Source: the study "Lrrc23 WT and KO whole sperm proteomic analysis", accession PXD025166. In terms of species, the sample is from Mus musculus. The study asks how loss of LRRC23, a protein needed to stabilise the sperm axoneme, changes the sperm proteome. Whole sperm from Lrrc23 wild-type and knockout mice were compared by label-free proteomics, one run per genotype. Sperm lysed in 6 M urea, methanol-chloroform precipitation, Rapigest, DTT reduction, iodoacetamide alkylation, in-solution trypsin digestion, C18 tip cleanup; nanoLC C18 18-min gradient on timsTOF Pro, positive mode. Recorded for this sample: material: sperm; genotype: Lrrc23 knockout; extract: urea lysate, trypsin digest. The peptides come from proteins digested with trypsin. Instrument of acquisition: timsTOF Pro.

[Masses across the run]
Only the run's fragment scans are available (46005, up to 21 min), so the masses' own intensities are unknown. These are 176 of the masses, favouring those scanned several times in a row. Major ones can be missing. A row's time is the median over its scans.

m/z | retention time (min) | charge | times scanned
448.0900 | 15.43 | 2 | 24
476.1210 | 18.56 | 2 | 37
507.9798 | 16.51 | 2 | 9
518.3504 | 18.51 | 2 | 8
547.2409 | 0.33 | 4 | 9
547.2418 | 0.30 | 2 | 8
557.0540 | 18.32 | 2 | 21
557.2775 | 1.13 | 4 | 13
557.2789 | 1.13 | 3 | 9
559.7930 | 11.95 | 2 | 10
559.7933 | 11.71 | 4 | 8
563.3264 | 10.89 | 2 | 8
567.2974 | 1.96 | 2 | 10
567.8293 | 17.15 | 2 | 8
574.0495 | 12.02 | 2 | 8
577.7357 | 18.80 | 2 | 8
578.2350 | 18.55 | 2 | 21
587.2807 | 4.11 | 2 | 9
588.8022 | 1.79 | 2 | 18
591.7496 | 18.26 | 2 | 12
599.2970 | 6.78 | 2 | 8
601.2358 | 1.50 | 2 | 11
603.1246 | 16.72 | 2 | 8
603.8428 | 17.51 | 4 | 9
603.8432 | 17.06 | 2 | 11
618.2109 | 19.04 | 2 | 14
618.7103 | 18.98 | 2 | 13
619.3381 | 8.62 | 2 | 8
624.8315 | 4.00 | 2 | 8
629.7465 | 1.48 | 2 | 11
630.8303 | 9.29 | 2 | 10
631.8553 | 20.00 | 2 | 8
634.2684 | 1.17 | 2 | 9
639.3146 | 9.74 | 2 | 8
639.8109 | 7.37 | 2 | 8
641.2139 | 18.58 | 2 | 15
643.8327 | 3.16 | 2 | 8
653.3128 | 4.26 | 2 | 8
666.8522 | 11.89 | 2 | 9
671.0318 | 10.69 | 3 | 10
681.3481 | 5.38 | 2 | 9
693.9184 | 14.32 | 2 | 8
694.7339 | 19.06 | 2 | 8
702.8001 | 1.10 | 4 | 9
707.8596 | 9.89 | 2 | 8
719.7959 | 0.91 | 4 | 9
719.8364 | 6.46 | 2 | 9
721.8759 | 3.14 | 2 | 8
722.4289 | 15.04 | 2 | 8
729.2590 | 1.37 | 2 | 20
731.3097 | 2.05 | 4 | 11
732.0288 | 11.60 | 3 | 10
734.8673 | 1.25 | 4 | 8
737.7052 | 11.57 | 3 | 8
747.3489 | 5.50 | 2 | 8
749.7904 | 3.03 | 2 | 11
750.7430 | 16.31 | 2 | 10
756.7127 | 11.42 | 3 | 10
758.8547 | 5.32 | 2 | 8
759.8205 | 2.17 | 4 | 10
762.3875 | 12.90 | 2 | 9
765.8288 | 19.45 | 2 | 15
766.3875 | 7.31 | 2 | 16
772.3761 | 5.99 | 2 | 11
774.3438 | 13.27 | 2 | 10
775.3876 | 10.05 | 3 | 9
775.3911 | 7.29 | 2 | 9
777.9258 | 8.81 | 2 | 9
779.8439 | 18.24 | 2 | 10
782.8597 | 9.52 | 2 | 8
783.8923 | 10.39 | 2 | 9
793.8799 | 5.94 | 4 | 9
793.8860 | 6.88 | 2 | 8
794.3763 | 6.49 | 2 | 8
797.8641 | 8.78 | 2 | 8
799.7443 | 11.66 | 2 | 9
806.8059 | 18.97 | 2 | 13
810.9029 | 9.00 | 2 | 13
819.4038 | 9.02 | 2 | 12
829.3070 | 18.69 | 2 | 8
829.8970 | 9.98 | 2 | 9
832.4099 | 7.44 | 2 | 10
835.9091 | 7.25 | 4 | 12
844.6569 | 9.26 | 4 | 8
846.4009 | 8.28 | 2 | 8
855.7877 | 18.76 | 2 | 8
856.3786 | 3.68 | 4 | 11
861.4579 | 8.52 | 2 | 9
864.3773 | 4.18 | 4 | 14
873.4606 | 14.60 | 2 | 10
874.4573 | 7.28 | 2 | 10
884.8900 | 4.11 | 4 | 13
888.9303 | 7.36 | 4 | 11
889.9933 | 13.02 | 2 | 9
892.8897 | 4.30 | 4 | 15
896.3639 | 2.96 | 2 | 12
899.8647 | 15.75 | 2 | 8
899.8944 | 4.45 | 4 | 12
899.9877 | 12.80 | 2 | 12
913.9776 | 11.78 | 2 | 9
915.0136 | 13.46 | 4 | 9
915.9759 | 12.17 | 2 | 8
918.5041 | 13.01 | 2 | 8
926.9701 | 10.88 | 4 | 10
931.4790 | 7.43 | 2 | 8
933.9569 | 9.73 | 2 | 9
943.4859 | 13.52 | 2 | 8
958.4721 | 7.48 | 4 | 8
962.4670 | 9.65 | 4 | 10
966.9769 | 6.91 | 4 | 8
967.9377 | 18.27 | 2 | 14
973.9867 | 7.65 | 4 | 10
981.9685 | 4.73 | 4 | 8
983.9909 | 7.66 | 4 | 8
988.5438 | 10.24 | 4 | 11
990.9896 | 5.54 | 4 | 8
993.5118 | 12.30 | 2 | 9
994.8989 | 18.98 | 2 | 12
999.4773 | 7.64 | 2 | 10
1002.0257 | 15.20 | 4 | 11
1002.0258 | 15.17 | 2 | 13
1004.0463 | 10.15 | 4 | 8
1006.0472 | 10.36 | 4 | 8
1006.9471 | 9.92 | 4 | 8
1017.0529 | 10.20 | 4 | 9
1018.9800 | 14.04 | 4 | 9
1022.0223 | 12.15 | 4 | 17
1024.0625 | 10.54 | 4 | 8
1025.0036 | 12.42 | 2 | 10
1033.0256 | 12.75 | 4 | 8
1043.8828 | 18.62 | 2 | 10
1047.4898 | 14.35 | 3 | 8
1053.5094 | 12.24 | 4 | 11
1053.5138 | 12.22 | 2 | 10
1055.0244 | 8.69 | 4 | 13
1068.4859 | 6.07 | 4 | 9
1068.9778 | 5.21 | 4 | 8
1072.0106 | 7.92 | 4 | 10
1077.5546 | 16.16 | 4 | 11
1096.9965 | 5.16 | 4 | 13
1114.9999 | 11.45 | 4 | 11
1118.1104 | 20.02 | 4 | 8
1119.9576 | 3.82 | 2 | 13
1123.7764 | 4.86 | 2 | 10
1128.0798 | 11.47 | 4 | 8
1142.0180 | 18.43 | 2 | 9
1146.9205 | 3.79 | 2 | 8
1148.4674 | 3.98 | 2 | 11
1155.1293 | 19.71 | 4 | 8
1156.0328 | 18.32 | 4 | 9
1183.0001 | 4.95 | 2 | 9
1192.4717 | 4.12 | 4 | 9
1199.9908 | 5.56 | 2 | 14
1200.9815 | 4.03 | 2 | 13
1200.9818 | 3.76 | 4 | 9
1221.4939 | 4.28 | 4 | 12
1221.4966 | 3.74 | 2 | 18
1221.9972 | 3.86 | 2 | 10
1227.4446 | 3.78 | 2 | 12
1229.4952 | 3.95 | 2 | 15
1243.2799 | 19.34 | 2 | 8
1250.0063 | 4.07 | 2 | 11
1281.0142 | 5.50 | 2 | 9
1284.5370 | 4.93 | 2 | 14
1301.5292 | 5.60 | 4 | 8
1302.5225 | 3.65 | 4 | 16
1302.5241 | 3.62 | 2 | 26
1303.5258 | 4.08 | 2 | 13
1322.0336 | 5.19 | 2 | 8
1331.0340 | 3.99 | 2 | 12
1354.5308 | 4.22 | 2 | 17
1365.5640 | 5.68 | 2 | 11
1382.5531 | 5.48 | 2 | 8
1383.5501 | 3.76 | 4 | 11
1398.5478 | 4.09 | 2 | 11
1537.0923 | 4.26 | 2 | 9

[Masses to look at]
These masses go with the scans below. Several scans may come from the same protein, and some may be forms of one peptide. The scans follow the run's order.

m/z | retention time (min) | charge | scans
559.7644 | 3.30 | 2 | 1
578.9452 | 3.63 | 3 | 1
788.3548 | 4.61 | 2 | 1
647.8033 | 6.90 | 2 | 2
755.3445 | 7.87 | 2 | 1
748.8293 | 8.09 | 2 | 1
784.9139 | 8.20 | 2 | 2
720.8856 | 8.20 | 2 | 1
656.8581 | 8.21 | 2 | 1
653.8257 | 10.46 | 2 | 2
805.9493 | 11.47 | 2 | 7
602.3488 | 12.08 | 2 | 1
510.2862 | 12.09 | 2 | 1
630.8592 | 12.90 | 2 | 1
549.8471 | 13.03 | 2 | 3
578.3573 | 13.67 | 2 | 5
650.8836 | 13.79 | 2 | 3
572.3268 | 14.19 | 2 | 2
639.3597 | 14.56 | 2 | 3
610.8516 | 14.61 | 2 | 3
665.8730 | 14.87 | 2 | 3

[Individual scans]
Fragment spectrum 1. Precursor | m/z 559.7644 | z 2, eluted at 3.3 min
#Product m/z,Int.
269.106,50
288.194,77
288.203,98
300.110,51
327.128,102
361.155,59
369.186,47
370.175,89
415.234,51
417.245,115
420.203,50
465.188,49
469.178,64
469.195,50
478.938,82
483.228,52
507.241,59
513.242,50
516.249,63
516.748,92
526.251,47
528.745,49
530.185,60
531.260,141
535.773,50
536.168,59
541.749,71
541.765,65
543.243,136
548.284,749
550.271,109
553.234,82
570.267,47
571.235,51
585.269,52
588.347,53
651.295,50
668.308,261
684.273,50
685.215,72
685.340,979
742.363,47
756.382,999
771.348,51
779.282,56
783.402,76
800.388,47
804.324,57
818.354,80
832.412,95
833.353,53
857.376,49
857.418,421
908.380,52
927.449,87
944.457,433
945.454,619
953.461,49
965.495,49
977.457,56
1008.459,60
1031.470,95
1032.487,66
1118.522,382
Suggested sequence: SSSTAHMELR (99%)
From: Immunoglobulin heavy variable V1-20 (Ighv1-20, A0A0A6YX66)
Interpreted peaks:
* 269.106 = HM internal
* 288.203 = y2
* 370.175 = y6-NH3++
* 417.245 = y3
* 507.241 = y9-H2O++
* 516.249 = y9++
* 531.260 = y4-NH3
* 548.284 = y4
* 553.234 = b6-H2O
* 668.308 = y5-NH3
* 684.273 = b7-H2O
* 685.340 = y5
* 756.382 = y6
* 857.418 = y7
* 944.457 = y8
* 1118.522 = p

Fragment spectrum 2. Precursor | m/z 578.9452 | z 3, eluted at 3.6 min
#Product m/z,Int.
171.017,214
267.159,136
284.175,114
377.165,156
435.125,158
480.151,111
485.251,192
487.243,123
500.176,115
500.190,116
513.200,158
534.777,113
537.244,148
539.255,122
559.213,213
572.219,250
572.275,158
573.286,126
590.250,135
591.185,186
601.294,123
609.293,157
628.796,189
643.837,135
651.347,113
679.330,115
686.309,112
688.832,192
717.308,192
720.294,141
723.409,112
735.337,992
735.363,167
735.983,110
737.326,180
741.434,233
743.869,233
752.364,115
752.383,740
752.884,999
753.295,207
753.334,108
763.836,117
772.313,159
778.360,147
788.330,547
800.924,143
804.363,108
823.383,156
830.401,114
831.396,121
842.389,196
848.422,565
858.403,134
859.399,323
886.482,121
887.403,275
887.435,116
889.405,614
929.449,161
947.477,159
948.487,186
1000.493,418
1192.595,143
Suggested sequence: AC[+57.0215]SDRPTVIYSSNHK (99%)
From: DNA damage-binding protein 1 (Ddb1, Q3U1J4)
Interpreted peaks:
* 284.175 = y2
* 485.251 = y4
* 572.219 = b5-H2O
* 572.275 = y5
* 651.347 = y11++
* 735.337 = y6
* 743.869 = y13-NH3++
* 752.383 = y13++
* 752.884 = y13++ isotope
* 788.330 = b7
* 823.383 = y14-H2O++
* 830.401 = y7-H2O
* 831.396 = y7-NH3
* 848.422 = y7
* 887.403 = b8
* 947.477 = y8
* 948.487 = y8 isotope
* 1000.493 = b9

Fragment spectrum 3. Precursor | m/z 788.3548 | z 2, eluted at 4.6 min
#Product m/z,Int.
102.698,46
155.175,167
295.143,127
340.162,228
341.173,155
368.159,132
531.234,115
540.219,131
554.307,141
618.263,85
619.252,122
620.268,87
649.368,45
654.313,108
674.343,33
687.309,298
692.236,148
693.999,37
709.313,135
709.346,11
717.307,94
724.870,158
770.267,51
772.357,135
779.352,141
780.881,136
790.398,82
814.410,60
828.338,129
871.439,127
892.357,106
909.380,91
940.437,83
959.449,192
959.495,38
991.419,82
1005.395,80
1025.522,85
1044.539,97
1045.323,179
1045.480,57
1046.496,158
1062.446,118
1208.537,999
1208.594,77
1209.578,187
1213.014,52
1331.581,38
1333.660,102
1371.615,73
Suggested sequence: [+57.0215]-FYYSSGSSSPTHAK (35%); or anything else (65%)
From: Claudin-11 (Cldn11, Q60771), if the peptide is right
Interpreted peaks:
* 340.162 = a2
* 368.159 = b2
* 531.234 = b3
* 618.263 = b4
* 779.352 = p-H2O++
* 814.410 = y8
* 871.439 = y9
* 940.437 = y10-H2O
* 1005.395 = b9-H2O
* 1045.480 = y11
* 1208.537 = y12
* 1371.615 = y13

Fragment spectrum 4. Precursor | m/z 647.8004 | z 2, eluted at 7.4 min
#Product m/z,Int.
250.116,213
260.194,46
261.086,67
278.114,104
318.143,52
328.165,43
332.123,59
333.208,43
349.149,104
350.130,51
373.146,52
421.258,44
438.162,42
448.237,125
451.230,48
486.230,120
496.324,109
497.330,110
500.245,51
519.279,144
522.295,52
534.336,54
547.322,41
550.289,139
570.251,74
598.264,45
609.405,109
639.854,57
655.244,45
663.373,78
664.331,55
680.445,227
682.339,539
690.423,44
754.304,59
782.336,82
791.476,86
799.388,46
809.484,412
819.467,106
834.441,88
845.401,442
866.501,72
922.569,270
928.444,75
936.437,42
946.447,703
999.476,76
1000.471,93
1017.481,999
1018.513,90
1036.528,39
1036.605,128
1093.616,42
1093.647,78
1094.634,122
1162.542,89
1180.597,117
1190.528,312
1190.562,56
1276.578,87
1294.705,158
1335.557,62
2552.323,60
Suggested sequence: NYATYYADSVK (99%)
From: Igh protein (Igh, Q66K04)
Interpreted peaks:
* 250.116 = a2
* 261.086 = b2-NH3
* 278.114 = b2
* 332.123 = b3-NH3
* 333.208 = y3
* 349.149 = b3
* 350.130 = YAD internal
* 448.237 = y4
* 500.245 = y9-H2O++
* 519.279 = y5
* 664.331 = y6-H2O
* 682.339 = y6
* 845.401 = y7
* 928.444 = y8-H2O
* 946.447 = y8
* 999.476 = y9-H2O
* 1000.471 = y9-NH3
* 1017.481 = y9
* 1162.542 = y10-H2O

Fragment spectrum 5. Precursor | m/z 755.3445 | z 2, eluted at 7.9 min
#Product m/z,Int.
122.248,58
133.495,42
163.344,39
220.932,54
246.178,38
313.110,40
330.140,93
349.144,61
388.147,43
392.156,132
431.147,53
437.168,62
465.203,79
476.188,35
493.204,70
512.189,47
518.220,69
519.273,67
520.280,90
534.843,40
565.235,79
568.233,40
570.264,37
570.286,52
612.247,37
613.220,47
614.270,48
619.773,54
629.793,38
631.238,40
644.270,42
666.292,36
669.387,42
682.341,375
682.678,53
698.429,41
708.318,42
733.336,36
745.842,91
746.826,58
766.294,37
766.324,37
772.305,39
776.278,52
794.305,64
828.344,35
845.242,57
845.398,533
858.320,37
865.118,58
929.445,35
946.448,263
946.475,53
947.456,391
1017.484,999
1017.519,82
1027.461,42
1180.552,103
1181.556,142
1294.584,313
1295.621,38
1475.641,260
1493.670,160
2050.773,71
Relative to scan 4, the neutral mass is about 215.09 Da heavier. Recurring here: that scan's y5, y6, y7, y8 and y9. Moved by the same mass: that scan's b2 to 493.204 (b4 here).
Suggested sequence: TNNYATYYADSVK (99%)
From: a variant or close relative of Igh protein (Igh, Q66K04)
Interpreted peaks:
* 246.178 = y2
* 313.110 = b3-NH3
* 330.140 = b3
* 392.156 = NNY internal
* 437.168 = YADS internal
* 465.203 = a4
* 493.204 = b4
* 519.273 = y5
* 682.341 = y6
* 746.826 = p-NH3++
* 828.344 = b7
* 845.398 = y7
* 946.448 = y8
* 1017.484 = y9
* 1180.552 = y10
* 1181.556 = y10 isotope
* 1294.584 = y11

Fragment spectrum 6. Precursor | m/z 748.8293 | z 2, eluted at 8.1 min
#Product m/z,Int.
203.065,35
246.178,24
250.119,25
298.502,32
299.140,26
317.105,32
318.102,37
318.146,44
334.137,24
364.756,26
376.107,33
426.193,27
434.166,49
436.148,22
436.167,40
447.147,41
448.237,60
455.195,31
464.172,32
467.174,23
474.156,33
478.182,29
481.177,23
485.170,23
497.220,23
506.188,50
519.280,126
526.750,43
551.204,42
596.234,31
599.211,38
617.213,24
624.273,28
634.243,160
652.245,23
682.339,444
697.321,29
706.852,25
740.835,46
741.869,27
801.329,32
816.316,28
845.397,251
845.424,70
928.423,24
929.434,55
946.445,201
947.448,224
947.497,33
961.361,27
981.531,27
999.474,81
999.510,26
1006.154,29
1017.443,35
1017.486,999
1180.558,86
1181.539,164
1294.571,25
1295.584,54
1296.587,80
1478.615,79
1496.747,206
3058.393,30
Compared with scan 4, the neutral mass is about 202.06 Da heavier. The peaks in common include that scan's y4, y5, y6, y7, y8 and y9. Shifted by that mass: scan 4's b3 to 551.204 (b5 here).
Suggested sequence: SN[+0.9840]NYATYYADSVK (85%); or SNN[+0.9840]YATYYADSVK (10%)
From: Igh protein (Igh, Q66K04)
Interpreted peaks for the leading candidate:
* 203.065 = b2
* 246.178 = y2
* 317.105 = b3
* 448.237 = y4
* 464.172 = N[+0.9840]NYA internal
* 519.280 = y5
* 551.204 = b5
* 634.243 = b6-H2O
* 652.245 = b6
* 682.339 = y6
* 845.397 = y7
* 928.423 = y8-H2O
* 929.434 = y8-NH3
* 946.445 = y8
* 947.448 = y8 isotope
* 961.361 = b8-NH3
* 999.474 = y9-H2O
* 1017.486 = y9
* 1180.558 = y10
* 1294.571 = y11

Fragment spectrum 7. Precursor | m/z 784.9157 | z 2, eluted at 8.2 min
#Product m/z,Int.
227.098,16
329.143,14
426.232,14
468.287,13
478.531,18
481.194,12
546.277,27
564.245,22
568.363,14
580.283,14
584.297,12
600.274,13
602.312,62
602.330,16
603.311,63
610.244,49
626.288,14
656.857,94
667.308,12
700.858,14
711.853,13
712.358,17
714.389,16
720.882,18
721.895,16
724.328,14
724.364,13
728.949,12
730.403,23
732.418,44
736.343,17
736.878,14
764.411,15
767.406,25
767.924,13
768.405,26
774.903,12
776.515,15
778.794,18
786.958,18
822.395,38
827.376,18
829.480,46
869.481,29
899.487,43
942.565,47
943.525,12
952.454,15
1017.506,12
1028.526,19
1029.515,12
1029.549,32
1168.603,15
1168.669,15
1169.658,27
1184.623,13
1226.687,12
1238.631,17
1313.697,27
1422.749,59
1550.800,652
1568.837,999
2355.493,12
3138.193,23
Suggested sequence: QQSGPELVKPGDSVK (99%)
From: Immunoglobulin heavy variable V1-20 (Ighv1-20, A0A0A6YX66)
Interpreted peaks:
* 584.297 = y6-H2O
* 602.312 = y6
* 610.244 = b6-NH3
* 656.857 = y13++
* 711.853 = b14++
* 712.358 = b14++ isotope
* 720.882 = y14++
* 730.403 = y7
* 822.395 = b8-NH3
* 829.480 = y8
* 942.565 = y9
* 1168.669 = y11
* 1422.749 = b14

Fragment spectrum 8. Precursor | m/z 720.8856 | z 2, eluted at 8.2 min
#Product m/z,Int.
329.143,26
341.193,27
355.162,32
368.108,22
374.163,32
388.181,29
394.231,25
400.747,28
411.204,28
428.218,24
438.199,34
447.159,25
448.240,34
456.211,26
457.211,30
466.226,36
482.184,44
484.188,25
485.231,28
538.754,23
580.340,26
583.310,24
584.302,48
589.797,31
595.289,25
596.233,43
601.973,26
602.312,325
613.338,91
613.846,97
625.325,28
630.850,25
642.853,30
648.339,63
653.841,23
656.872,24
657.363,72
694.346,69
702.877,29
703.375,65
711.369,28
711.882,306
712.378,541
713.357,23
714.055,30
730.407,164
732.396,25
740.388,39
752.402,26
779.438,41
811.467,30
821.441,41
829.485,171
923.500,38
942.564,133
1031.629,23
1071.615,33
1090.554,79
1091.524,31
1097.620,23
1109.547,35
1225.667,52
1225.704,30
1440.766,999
Against scan 7, this peptide measures about 128.06 Da lighter. The peaks in common include scan 7's y6, y7, y8 and y9.
Suggested sequence: QSGPELVKPGDSVK (99%)
From: Immunoglobulin heavy variable V1-20 (Ighv1-20, A0A0A6YX66)
Interpreted peaks:
* 448.240 = y4
* 456.211 = PGDSV internal
* 482.184 = b5-NH3
* 584.302 = y6-H2O
* 589.797 = b12-NH3++
* 602.312 = y6
* 613.338 = y12++
* 648.339 = y13-NH3++
* 694.346 = b7-NH3
* 711.369 = b7
* 711.882 = p-H2O++
* 712.378 = p-NH3++
* 730.407 = y7
* 811.467 = y8-H2O
* 821.441 = b8-H2O
* 829.485 = y8
* 942.564 = y9
* 1071.615 = y10
* 1090.554 = b11-H2O
* 1091.524 = b11-NH3
* 1225.667 = y12
* 1440.766 = p

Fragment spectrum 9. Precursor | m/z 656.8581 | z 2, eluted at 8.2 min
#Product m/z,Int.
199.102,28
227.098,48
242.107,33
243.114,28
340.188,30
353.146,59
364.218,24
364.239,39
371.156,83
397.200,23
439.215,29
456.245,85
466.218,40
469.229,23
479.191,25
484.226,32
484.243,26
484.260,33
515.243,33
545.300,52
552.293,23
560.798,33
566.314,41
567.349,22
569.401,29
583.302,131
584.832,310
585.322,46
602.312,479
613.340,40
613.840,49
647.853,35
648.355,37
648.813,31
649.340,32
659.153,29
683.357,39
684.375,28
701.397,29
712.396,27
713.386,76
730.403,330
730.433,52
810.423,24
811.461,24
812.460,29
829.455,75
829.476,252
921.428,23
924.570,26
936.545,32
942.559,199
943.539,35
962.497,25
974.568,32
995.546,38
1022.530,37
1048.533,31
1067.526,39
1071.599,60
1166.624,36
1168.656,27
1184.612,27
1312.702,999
Relative to scan 8, this peptide measures about 128.05 Da lighter. Shared peaks include scan 8's y6, y7, y8, y9, y10 and y12++. Shifted by that mass: scan 8's b7 to 583.302 (b6 here).
Suggested sequence: SGPELVKPGDSVK (99%)
From: Immunoglobulin heavy variable V1-20 (Ighv1-20, A0A0A6YX66)
Interpreted peaks:
* 340.188 = PEL internal
* 353.146 = b4-H2O
* 371.156 = b4
* 456.245 = a5
* 484.243 = b5
* 567.349 = PELVK internal
* 583.302 = b6
* 584.832 = y11++
* 602.312 = y6
* 613.340 = y12++
* 613.840 = y12++ isotope
* 647.853 = p-H2O++
* 648.355 = p-NH3++
* 712.396 = y7-H2O
* 713.386 = y7-NH3
* 730.403 = y7
* 811.461 = y8-H2O
* 812.460 = y8-NH3
* 829.476 = y8
* 942.559 = y9
* 962.497 = b10-H2O
* 1067.526 = b11
* 1071.599 = y10
* 1168.656 = y11
* 1312.702 = p

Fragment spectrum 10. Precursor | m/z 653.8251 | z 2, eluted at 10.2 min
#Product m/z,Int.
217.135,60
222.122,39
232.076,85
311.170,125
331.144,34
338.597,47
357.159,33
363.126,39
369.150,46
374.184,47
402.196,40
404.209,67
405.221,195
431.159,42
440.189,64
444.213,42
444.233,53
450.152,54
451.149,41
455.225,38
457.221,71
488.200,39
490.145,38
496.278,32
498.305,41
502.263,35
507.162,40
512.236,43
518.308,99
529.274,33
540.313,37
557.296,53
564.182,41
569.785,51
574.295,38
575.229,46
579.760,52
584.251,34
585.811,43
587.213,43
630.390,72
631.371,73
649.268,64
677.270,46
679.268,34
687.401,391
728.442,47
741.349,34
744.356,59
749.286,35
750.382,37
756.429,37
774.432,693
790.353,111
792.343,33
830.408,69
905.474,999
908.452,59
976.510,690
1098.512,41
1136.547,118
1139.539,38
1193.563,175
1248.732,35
Suggested sequence: IGC[+57.0215]AMSGLIADAK (99%)
From: Proteasome subunit alpha type-5 (Psma5, Q9Z2U1)
Interpreted peaks:
* 232.076 = C[+57.0215]A internal
* 331.144 = b3
* 404.209 = y4
* 444.233 = y9-H2O++
* 630.390 = y6
* 677.270 = b7
* 687.401 = y7
* 756.429 = y8-H2O
* 774.432 = y8
* 790.353 = b8
* 905.474 = y9
* 976.510 = y10
* 1136.547 = y11
* 1193.563 = y12

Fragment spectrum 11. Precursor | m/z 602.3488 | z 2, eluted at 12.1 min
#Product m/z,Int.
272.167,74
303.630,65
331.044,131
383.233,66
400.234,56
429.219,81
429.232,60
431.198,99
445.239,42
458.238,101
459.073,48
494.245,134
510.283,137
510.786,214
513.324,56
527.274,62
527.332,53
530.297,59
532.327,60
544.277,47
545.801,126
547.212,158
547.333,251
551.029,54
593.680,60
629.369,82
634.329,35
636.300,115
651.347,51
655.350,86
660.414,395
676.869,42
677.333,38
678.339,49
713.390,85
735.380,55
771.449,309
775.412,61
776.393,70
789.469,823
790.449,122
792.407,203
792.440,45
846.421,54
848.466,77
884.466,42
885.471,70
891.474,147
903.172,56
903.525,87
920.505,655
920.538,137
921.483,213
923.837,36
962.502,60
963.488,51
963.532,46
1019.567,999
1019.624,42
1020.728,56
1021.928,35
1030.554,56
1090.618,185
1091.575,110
Suggested sequence: IAVMELFRPK (99%)
From: DNA damage-binding protein 1 (Ddb1, Q3U1J4)
Interpreted peaks:
* 383.233 = y3-NH3
* 510.283 = y8++
* 544.277 = b5
* 545.801 = y9++
* 547.333 = y4
* 660.414 = y5
* 771.449 = y6-H2O
* 789.469 = y6
* 920.505 = y7
* 1019.567 = y8
* 1090.618 = y9

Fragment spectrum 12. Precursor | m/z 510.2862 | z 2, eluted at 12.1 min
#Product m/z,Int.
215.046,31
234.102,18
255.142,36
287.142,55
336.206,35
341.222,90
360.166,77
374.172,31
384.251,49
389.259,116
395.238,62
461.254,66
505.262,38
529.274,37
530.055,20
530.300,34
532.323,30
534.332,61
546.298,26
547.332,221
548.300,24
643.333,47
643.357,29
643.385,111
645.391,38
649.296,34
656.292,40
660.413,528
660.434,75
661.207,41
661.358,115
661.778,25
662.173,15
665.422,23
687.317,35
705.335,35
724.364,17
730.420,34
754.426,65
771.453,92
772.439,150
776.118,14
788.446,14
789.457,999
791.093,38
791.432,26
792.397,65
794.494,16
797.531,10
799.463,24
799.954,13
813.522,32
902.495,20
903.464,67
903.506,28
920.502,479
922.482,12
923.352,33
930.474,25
Compared with scan 11, this peptide measures about 184.13 Da lighter. Shared peaks include that scan's y4, y5, y6 and y7.
Suggested sequence: VMELFRPK (95%)
From: DNA damage-binding protein 1 (Ddb1, Q3U1J4)
Interpreted peaks:
* 360.166 = b3
* 374.172 = MEL internal
* 395.238 = y6++
* 530.300 = y4-NH3
* 546.298 = ELFR internal
* 547.332 = y4
* 643.385 = y5-NH3
* 660.413 = y5
* 771.453 = y6-H2O
* 772.439 = y6-NH3
* 789.457 = y6
* 902.495 = y7-H2O
* 903.464 = y7-NH3
* 920.502 = y7

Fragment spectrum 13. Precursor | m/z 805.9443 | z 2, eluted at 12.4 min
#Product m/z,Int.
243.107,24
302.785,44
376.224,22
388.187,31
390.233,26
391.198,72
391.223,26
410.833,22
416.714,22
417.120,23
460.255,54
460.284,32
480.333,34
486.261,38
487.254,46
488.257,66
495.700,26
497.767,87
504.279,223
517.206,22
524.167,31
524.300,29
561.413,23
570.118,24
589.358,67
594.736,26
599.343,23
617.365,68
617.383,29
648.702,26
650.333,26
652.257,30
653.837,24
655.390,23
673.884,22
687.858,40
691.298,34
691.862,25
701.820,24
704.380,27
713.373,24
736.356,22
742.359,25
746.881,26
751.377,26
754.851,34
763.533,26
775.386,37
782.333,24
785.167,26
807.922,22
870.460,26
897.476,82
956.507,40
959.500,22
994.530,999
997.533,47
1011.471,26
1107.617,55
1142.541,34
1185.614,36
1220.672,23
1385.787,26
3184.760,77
Suggested sequence: YQVLLSLMLSSQTK (90%)
From: Endonuclease III-like protein 1 (Nthl1, O35980)
Interpreted peaks:
* 376.224 = y3
* 391.198 = b3
* 487.254 = b4-NH3
* 497.767 = y9++
* 504.279 = b4
* 617.365 = b5
* 994.530 = y9
* 1107.617 = y10
* 1220.672 = y11

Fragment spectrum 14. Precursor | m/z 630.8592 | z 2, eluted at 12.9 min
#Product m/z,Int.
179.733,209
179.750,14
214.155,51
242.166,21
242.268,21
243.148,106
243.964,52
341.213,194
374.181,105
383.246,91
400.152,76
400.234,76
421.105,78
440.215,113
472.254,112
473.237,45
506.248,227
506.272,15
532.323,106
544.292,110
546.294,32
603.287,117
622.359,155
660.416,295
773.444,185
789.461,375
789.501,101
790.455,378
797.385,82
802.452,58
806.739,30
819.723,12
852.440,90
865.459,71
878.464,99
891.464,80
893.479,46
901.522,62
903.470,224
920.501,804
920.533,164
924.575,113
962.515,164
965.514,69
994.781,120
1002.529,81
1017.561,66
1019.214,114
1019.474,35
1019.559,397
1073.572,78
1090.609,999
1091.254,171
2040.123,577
Relative to scan 11, the neutral mass is about 57.02 Da heavier. The peaks in common include that scan's y5, y6, y7, y8 and y9.
Suggested sequence: [+57.0215]-IAVMELFRPK (80%); or anything else (20%)
From: DNA damage-binding protein 1 (Ddb1, Q3U1J4), if the peptide is right
Interpreted peaks:
* 214.155 = a2
* 341.213 = b3
* 383.246 = y3-NH3
* 472.254 = b4
* 622.359 = p-NH3++
* 660.416 = y5
* 789.461 = y6
* 903.470 = y7-NH3
* 920.501 = y7
* 1002.529 = y8-NH3
* 1017.561 = b8
* 1019.559 = y8
* 1073.572 = y9-NH3
* 1090.609 = y9

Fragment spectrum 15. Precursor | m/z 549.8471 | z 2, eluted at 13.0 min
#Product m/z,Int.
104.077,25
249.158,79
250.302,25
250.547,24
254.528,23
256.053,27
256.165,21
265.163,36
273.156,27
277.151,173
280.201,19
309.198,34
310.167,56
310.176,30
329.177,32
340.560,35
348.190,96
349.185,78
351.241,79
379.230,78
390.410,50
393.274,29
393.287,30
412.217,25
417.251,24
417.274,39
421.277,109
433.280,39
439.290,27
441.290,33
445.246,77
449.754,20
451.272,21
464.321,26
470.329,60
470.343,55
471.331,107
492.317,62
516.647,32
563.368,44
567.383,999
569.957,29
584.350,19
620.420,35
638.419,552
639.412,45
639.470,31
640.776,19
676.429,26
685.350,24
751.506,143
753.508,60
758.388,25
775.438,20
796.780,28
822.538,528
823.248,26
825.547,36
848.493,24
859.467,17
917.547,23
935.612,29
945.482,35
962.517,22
Suggested sequence: YLAIAPPIIK (99%)
From: DNA damage-binding protein 1 (Ddb1, Q3U1J4)
Interpreted peaks:
* 249.158 = a2
* 256.165 = AIA internal
* 277.151 = b2
* 348.190 = b3
* 379.230 = IAPP internal
* 421.277 = PPII internal
* 470.329 = y4
* 567.383 = y5
* 638.419 = y6
* 751.506 = y7
* 822.538 = y8
* 935.612 = y9

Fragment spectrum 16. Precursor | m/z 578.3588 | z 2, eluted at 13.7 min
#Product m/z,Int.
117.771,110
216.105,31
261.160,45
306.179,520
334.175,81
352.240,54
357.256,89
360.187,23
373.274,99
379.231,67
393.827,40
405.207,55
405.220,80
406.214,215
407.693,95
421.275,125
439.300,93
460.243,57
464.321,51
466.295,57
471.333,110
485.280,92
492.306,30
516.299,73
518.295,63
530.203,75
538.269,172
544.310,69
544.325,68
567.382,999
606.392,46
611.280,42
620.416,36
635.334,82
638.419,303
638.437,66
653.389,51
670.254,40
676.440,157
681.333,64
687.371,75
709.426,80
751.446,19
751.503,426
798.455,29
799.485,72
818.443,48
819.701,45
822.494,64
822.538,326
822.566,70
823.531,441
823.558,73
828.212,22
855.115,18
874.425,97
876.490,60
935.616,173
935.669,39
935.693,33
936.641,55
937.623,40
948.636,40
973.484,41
Compared with scan 15, the neutral mass is about 57.02 Da heavier. Recurring here: scan 15's y5, y6, y7, y8 and y9. Shifted by that mass: scan 15's b2 to 334.175, b3 to 405.207.
Suggested sequence: [+57.0215]-YLAIAPPIIK (90%)
From: DNA damage-binding protein 1 (Ddb1, Q3U1J4)
Interpreted peaks:
* 306.179 = a2
* 334.175 = b2
* 373.274 = y3
* 379.231 = IAPP internal
* 405.207 = b3
* 421.275 = PPII internal
* 518.295 = b4
* 567.382 = y5
* 638.419 = y6
* 751.503 = y7
* 822.538 = y8
* 935.616 = y9

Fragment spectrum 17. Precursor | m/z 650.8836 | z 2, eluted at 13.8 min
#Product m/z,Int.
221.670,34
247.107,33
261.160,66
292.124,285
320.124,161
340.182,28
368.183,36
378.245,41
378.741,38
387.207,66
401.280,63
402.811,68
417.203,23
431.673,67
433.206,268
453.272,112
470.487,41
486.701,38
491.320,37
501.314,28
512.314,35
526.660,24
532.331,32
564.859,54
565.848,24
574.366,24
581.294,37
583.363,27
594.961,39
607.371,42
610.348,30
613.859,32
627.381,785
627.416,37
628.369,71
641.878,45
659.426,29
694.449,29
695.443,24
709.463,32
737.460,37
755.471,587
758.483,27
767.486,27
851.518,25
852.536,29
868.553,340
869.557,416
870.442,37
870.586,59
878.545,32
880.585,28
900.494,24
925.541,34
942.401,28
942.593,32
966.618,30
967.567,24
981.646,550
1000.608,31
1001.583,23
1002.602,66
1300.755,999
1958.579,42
Suggested sequence: [+57.0215]-DFLLKPELLR (55%); or D[+57.0215]FLLKPELLR (35%)
From: ATP-dependent RNA helicase DDX39A (Ddx39a, Q8VDW0) (or a close relative)
Interpreted peaks for the leading candidate:
* 261.160 = FL internal
* 292.124 = a2
* 320.124 = b2
* 378.245 = y6++
* 401.280 = y3
* 433.206 = b3
* 453.272 = PELL internal
* 491.320 = y8++
* 512.314 = y4-H2O
* 564.859 = y9++
* 610.348 = y5-NH3
* 627.381 = y5
* 641.878 = p-H2O++
* 737.460 = y6-H2O
* 755.471 = y6
* 868.553 = y7
* 900.494 = b7
* 981.646 = y8
* 1300.755 = p

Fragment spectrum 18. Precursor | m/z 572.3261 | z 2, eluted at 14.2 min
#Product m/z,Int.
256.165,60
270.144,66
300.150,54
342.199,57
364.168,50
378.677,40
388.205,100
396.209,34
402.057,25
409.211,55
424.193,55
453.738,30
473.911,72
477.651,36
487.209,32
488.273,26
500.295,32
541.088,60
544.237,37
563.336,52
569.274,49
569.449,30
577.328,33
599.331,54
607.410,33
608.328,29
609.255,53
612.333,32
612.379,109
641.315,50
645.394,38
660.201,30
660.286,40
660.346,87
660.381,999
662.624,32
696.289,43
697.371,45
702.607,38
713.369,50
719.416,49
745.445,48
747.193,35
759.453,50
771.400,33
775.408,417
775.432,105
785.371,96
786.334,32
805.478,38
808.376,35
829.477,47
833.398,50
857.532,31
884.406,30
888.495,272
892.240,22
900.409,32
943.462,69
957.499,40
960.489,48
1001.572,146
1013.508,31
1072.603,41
Suggested sequence: AALLDPFAAVR (99%)
From: Dynein axonemal assembly factor 5 (Dnaaf5, B9EJR8)
Interpreted peaks:
* 256.165 = b3
* 342.199 = LLD internal
* 388.205 = y7++
* 563.336 = y5
* 660.381 = y6
* 775.408 = y7
* 888.495 = y8
* 1001.572 = y9
* 1072.603 = y10

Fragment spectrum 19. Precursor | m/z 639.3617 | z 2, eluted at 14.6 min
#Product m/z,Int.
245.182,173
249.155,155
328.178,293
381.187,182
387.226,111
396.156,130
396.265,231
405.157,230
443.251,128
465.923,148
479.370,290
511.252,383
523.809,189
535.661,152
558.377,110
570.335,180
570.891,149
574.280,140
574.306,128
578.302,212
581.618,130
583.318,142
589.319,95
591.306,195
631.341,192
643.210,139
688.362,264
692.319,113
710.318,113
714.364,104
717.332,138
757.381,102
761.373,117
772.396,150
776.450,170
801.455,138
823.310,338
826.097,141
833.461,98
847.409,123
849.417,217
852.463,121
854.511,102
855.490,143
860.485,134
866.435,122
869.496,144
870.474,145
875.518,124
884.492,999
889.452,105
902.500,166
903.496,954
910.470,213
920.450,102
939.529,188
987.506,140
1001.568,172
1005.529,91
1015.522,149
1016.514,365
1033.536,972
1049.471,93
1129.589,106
Suggested sequence: YLEK[+57.0215]PITMLL (55%); or YLE[+57.0215]KPITMLL (10%); or [+57.0215]-YLEKPITMLL (5%); or anything else (30%)
From: Dihydrolipoyllysine-residue acetyltransferase component of pyruvate dehydrogenase complex, mitochondrial (Dlat, Q8BMF4), if the peptide is right
Interpreted peaks for the leading candidate:
* 245.182 = y2
* 249.155 = a2
* 574.280 = b4-NH3
* 591.306 = b4
* 688.362 = b5
* 801.455 = b6
* 854.511 = y7-H2O
* 855.490 = y7-NH3
* 884.492 = b7-H2O
* 902.500 = b7
* 1001.568 = y8
* 1015.522 = b8-H2O
* 1016.514 = b8-NH3
* 1033.536 = b8
* 1129.589 = b9-NH3

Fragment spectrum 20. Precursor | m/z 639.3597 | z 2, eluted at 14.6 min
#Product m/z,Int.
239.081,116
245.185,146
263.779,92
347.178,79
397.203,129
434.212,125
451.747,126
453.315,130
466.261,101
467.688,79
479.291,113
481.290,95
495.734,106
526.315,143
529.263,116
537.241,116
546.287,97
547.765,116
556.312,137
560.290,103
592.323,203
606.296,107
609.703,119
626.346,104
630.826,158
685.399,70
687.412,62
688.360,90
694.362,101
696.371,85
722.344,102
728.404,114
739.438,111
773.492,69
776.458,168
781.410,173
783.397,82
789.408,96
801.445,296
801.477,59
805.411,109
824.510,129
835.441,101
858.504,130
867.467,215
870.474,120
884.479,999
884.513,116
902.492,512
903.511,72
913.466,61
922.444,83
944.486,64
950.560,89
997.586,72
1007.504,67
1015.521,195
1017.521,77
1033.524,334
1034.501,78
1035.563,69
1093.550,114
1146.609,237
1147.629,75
Suggested sequence: [+57.0215]-YLEKPITMLL (40%); or YLE[+57.0215]KPITMLL (15%); or YLEK[+57.0215]PITMLL (15%); or anything else (30%)
From: Dihydrolipoyllysine-residue acetyltransferase component of pyruvate dehydrogenase complex, mitochondrial (Dlat, Q8BMF4), if the peptide is right
Interpreted peaks for the leading candidate:
* 245.185 = y2
* 451.747 = b7++
* 556.312 = PITML internal
* 687.412 = y6
* 688.360 = b5
* 801.445 = b6
* 884.479 = b7-H2O
* 902.492 = b7
* 1015.521 = b8-H2O
* 1033.524 = b8
* 1146.609 = b9

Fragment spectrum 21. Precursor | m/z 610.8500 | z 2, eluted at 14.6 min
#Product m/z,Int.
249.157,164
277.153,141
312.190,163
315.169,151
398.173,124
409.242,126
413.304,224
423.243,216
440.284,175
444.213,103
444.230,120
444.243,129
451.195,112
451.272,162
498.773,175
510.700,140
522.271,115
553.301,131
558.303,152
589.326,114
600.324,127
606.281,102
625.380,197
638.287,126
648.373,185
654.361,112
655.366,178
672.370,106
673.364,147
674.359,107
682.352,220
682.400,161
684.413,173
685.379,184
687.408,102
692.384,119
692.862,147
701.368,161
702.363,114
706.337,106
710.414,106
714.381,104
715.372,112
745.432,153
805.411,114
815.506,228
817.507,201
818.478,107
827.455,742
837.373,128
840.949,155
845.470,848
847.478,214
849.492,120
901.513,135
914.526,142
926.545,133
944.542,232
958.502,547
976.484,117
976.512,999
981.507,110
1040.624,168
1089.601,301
Suggested sequence: YLEKPITMLL (99%)
From: Dihydrolipoyllysine-residue acetyltransferase component of pyruvate dehydrogenase complex, mitochondrial (Dlat, Q8BMF4)
Interpreted peaks:
* 249.157 = a2
* 277.153 = b2
* 312.190 = PIT internal
* 423.243 = b7++
* 440.284 = KPIT internal
* 687.408 = y6
* 815.506 = y7
* 827.455 = b7-H2O
* 845.470 = b7
* 926.545 = y8-H2O
* 944.542 = y8
* 958.502 = b8-H2O
* 976.512 = b8
* 1089.601 = b9

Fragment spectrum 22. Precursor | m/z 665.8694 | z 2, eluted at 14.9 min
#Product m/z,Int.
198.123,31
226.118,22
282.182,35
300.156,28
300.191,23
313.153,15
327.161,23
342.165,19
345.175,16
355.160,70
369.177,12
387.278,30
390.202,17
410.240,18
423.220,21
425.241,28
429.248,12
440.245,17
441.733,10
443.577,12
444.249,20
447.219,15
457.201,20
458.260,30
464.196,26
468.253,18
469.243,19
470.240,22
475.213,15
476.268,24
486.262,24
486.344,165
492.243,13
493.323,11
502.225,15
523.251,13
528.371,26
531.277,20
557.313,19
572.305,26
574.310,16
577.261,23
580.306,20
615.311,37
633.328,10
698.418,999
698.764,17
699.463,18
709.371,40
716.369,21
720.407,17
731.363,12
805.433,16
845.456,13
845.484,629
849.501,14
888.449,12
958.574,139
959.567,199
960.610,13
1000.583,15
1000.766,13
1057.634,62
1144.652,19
Suggested sequence: EGSVLFPDVLVR (99%)
From: Dynein axonemal assembly factor 5 (Dnaaf5, B9EJR8)
Interpreted peaks:
* 282.182 = SVL-H2O internal
* 300.191 = SVL internal
* 355.160 = b4-H2O
* 387.278 = y3
* 425.241 = PDVL internal
* 458.260 = a5
* 468.253 = b5-H2O
* 486.262 = b5
* 486.344 = y4
* 615.311 = b6-H2O
* 633.328 = b6
* 698.418 = y6
* 845.484 = y7
* 958.574 = y8
* 1057.634 = y9
* 1144.652 = y10

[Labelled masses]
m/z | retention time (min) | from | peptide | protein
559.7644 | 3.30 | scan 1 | SSSTAHMELR | Ighv1-20
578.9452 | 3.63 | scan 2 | AC[+57.0215]SDRPTVIYSSNHK | Ddb1
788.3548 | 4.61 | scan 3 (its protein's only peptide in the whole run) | [+57.0215]-FYYSSGSSSPTHAK (only a guess) | Cldn11, if the peptide is right (rests on one peptide)
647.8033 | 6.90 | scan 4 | NYATYYADSVK | Igh
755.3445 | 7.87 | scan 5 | TNNYATYYADSVK | a variant or close relative of Igh
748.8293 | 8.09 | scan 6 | SN[+0.9840]NYATYYADSVK (site uncertain) | Igh
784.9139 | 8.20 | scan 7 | QQSGPELVKPGDSVK | Ighv1-20
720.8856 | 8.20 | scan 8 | QSGPELVKPGDSVK | Ighv1-20
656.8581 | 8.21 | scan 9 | SGPELVKPGDSVK | Ighv1-20
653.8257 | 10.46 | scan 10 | IGC[+57.0215]AMSGLIADAK | Psma5
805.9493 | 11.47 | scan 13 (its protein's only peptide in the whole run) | YQVLLSLMLSSQTK | Nthl1 (rests on one peptide)
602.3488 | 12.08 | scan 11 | IAVMELFRPK | Ddb1
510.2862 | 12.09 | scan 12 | VMELFRPK | Ddb1
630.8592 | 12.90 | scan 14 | [+57.0215]-IAVMELFRPK (uncertain) | Ddb1, if the peptide is right
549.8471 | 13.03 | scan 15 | YLAIAPPIIK | Ddb1
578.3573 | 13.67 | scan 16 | [+57.0215]-YLAIAPPIIK | Ddb1
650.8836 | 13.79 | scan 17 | [+57.0215]-DFLLKPELLR (site uncertain) | Ddx39a (or a close relative)
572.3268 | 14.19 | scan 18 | AALLDPFAAVR | Dnaaf5
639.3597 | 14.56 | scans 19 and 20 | YLEK[+57.0215]PITMLL (uncertain) | Dlat, if the peptide is right
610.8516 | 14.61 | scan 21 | YLEKPITMLL | Dlat
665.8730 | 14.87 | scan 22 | EGSVLFPDVLVR | Dnaaf5

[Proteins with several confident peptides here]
- Scans 1, 7, 8 and 9: 4 peptides of Immunoglobulin heavy variable V1-20 (Ighv1-20, A0A0A6YX66). These scans cover residues 24-38 and 94-103 of its 117 residues.
- Scans 2, 11, 12, 15 and 16: 4 peptides of DNA damage-binding protein 1 (Ddb1, Q3U1J4). These scans cover residues 61-70, 245-254 and 651-665 of its 1140 residues. Scan 14 may belong here too.
- Scans 4, 5 and 6: 3 peptides of Igh protein (Igh, Q66K04) or of its close relatives.
- Scans 18 and 22: 2 peptides of Dynein axonemal assembly factor 5 (Dnaaf5, B9EJR8). These scans cover residues 171-181 and 813-824 of its 853 residues.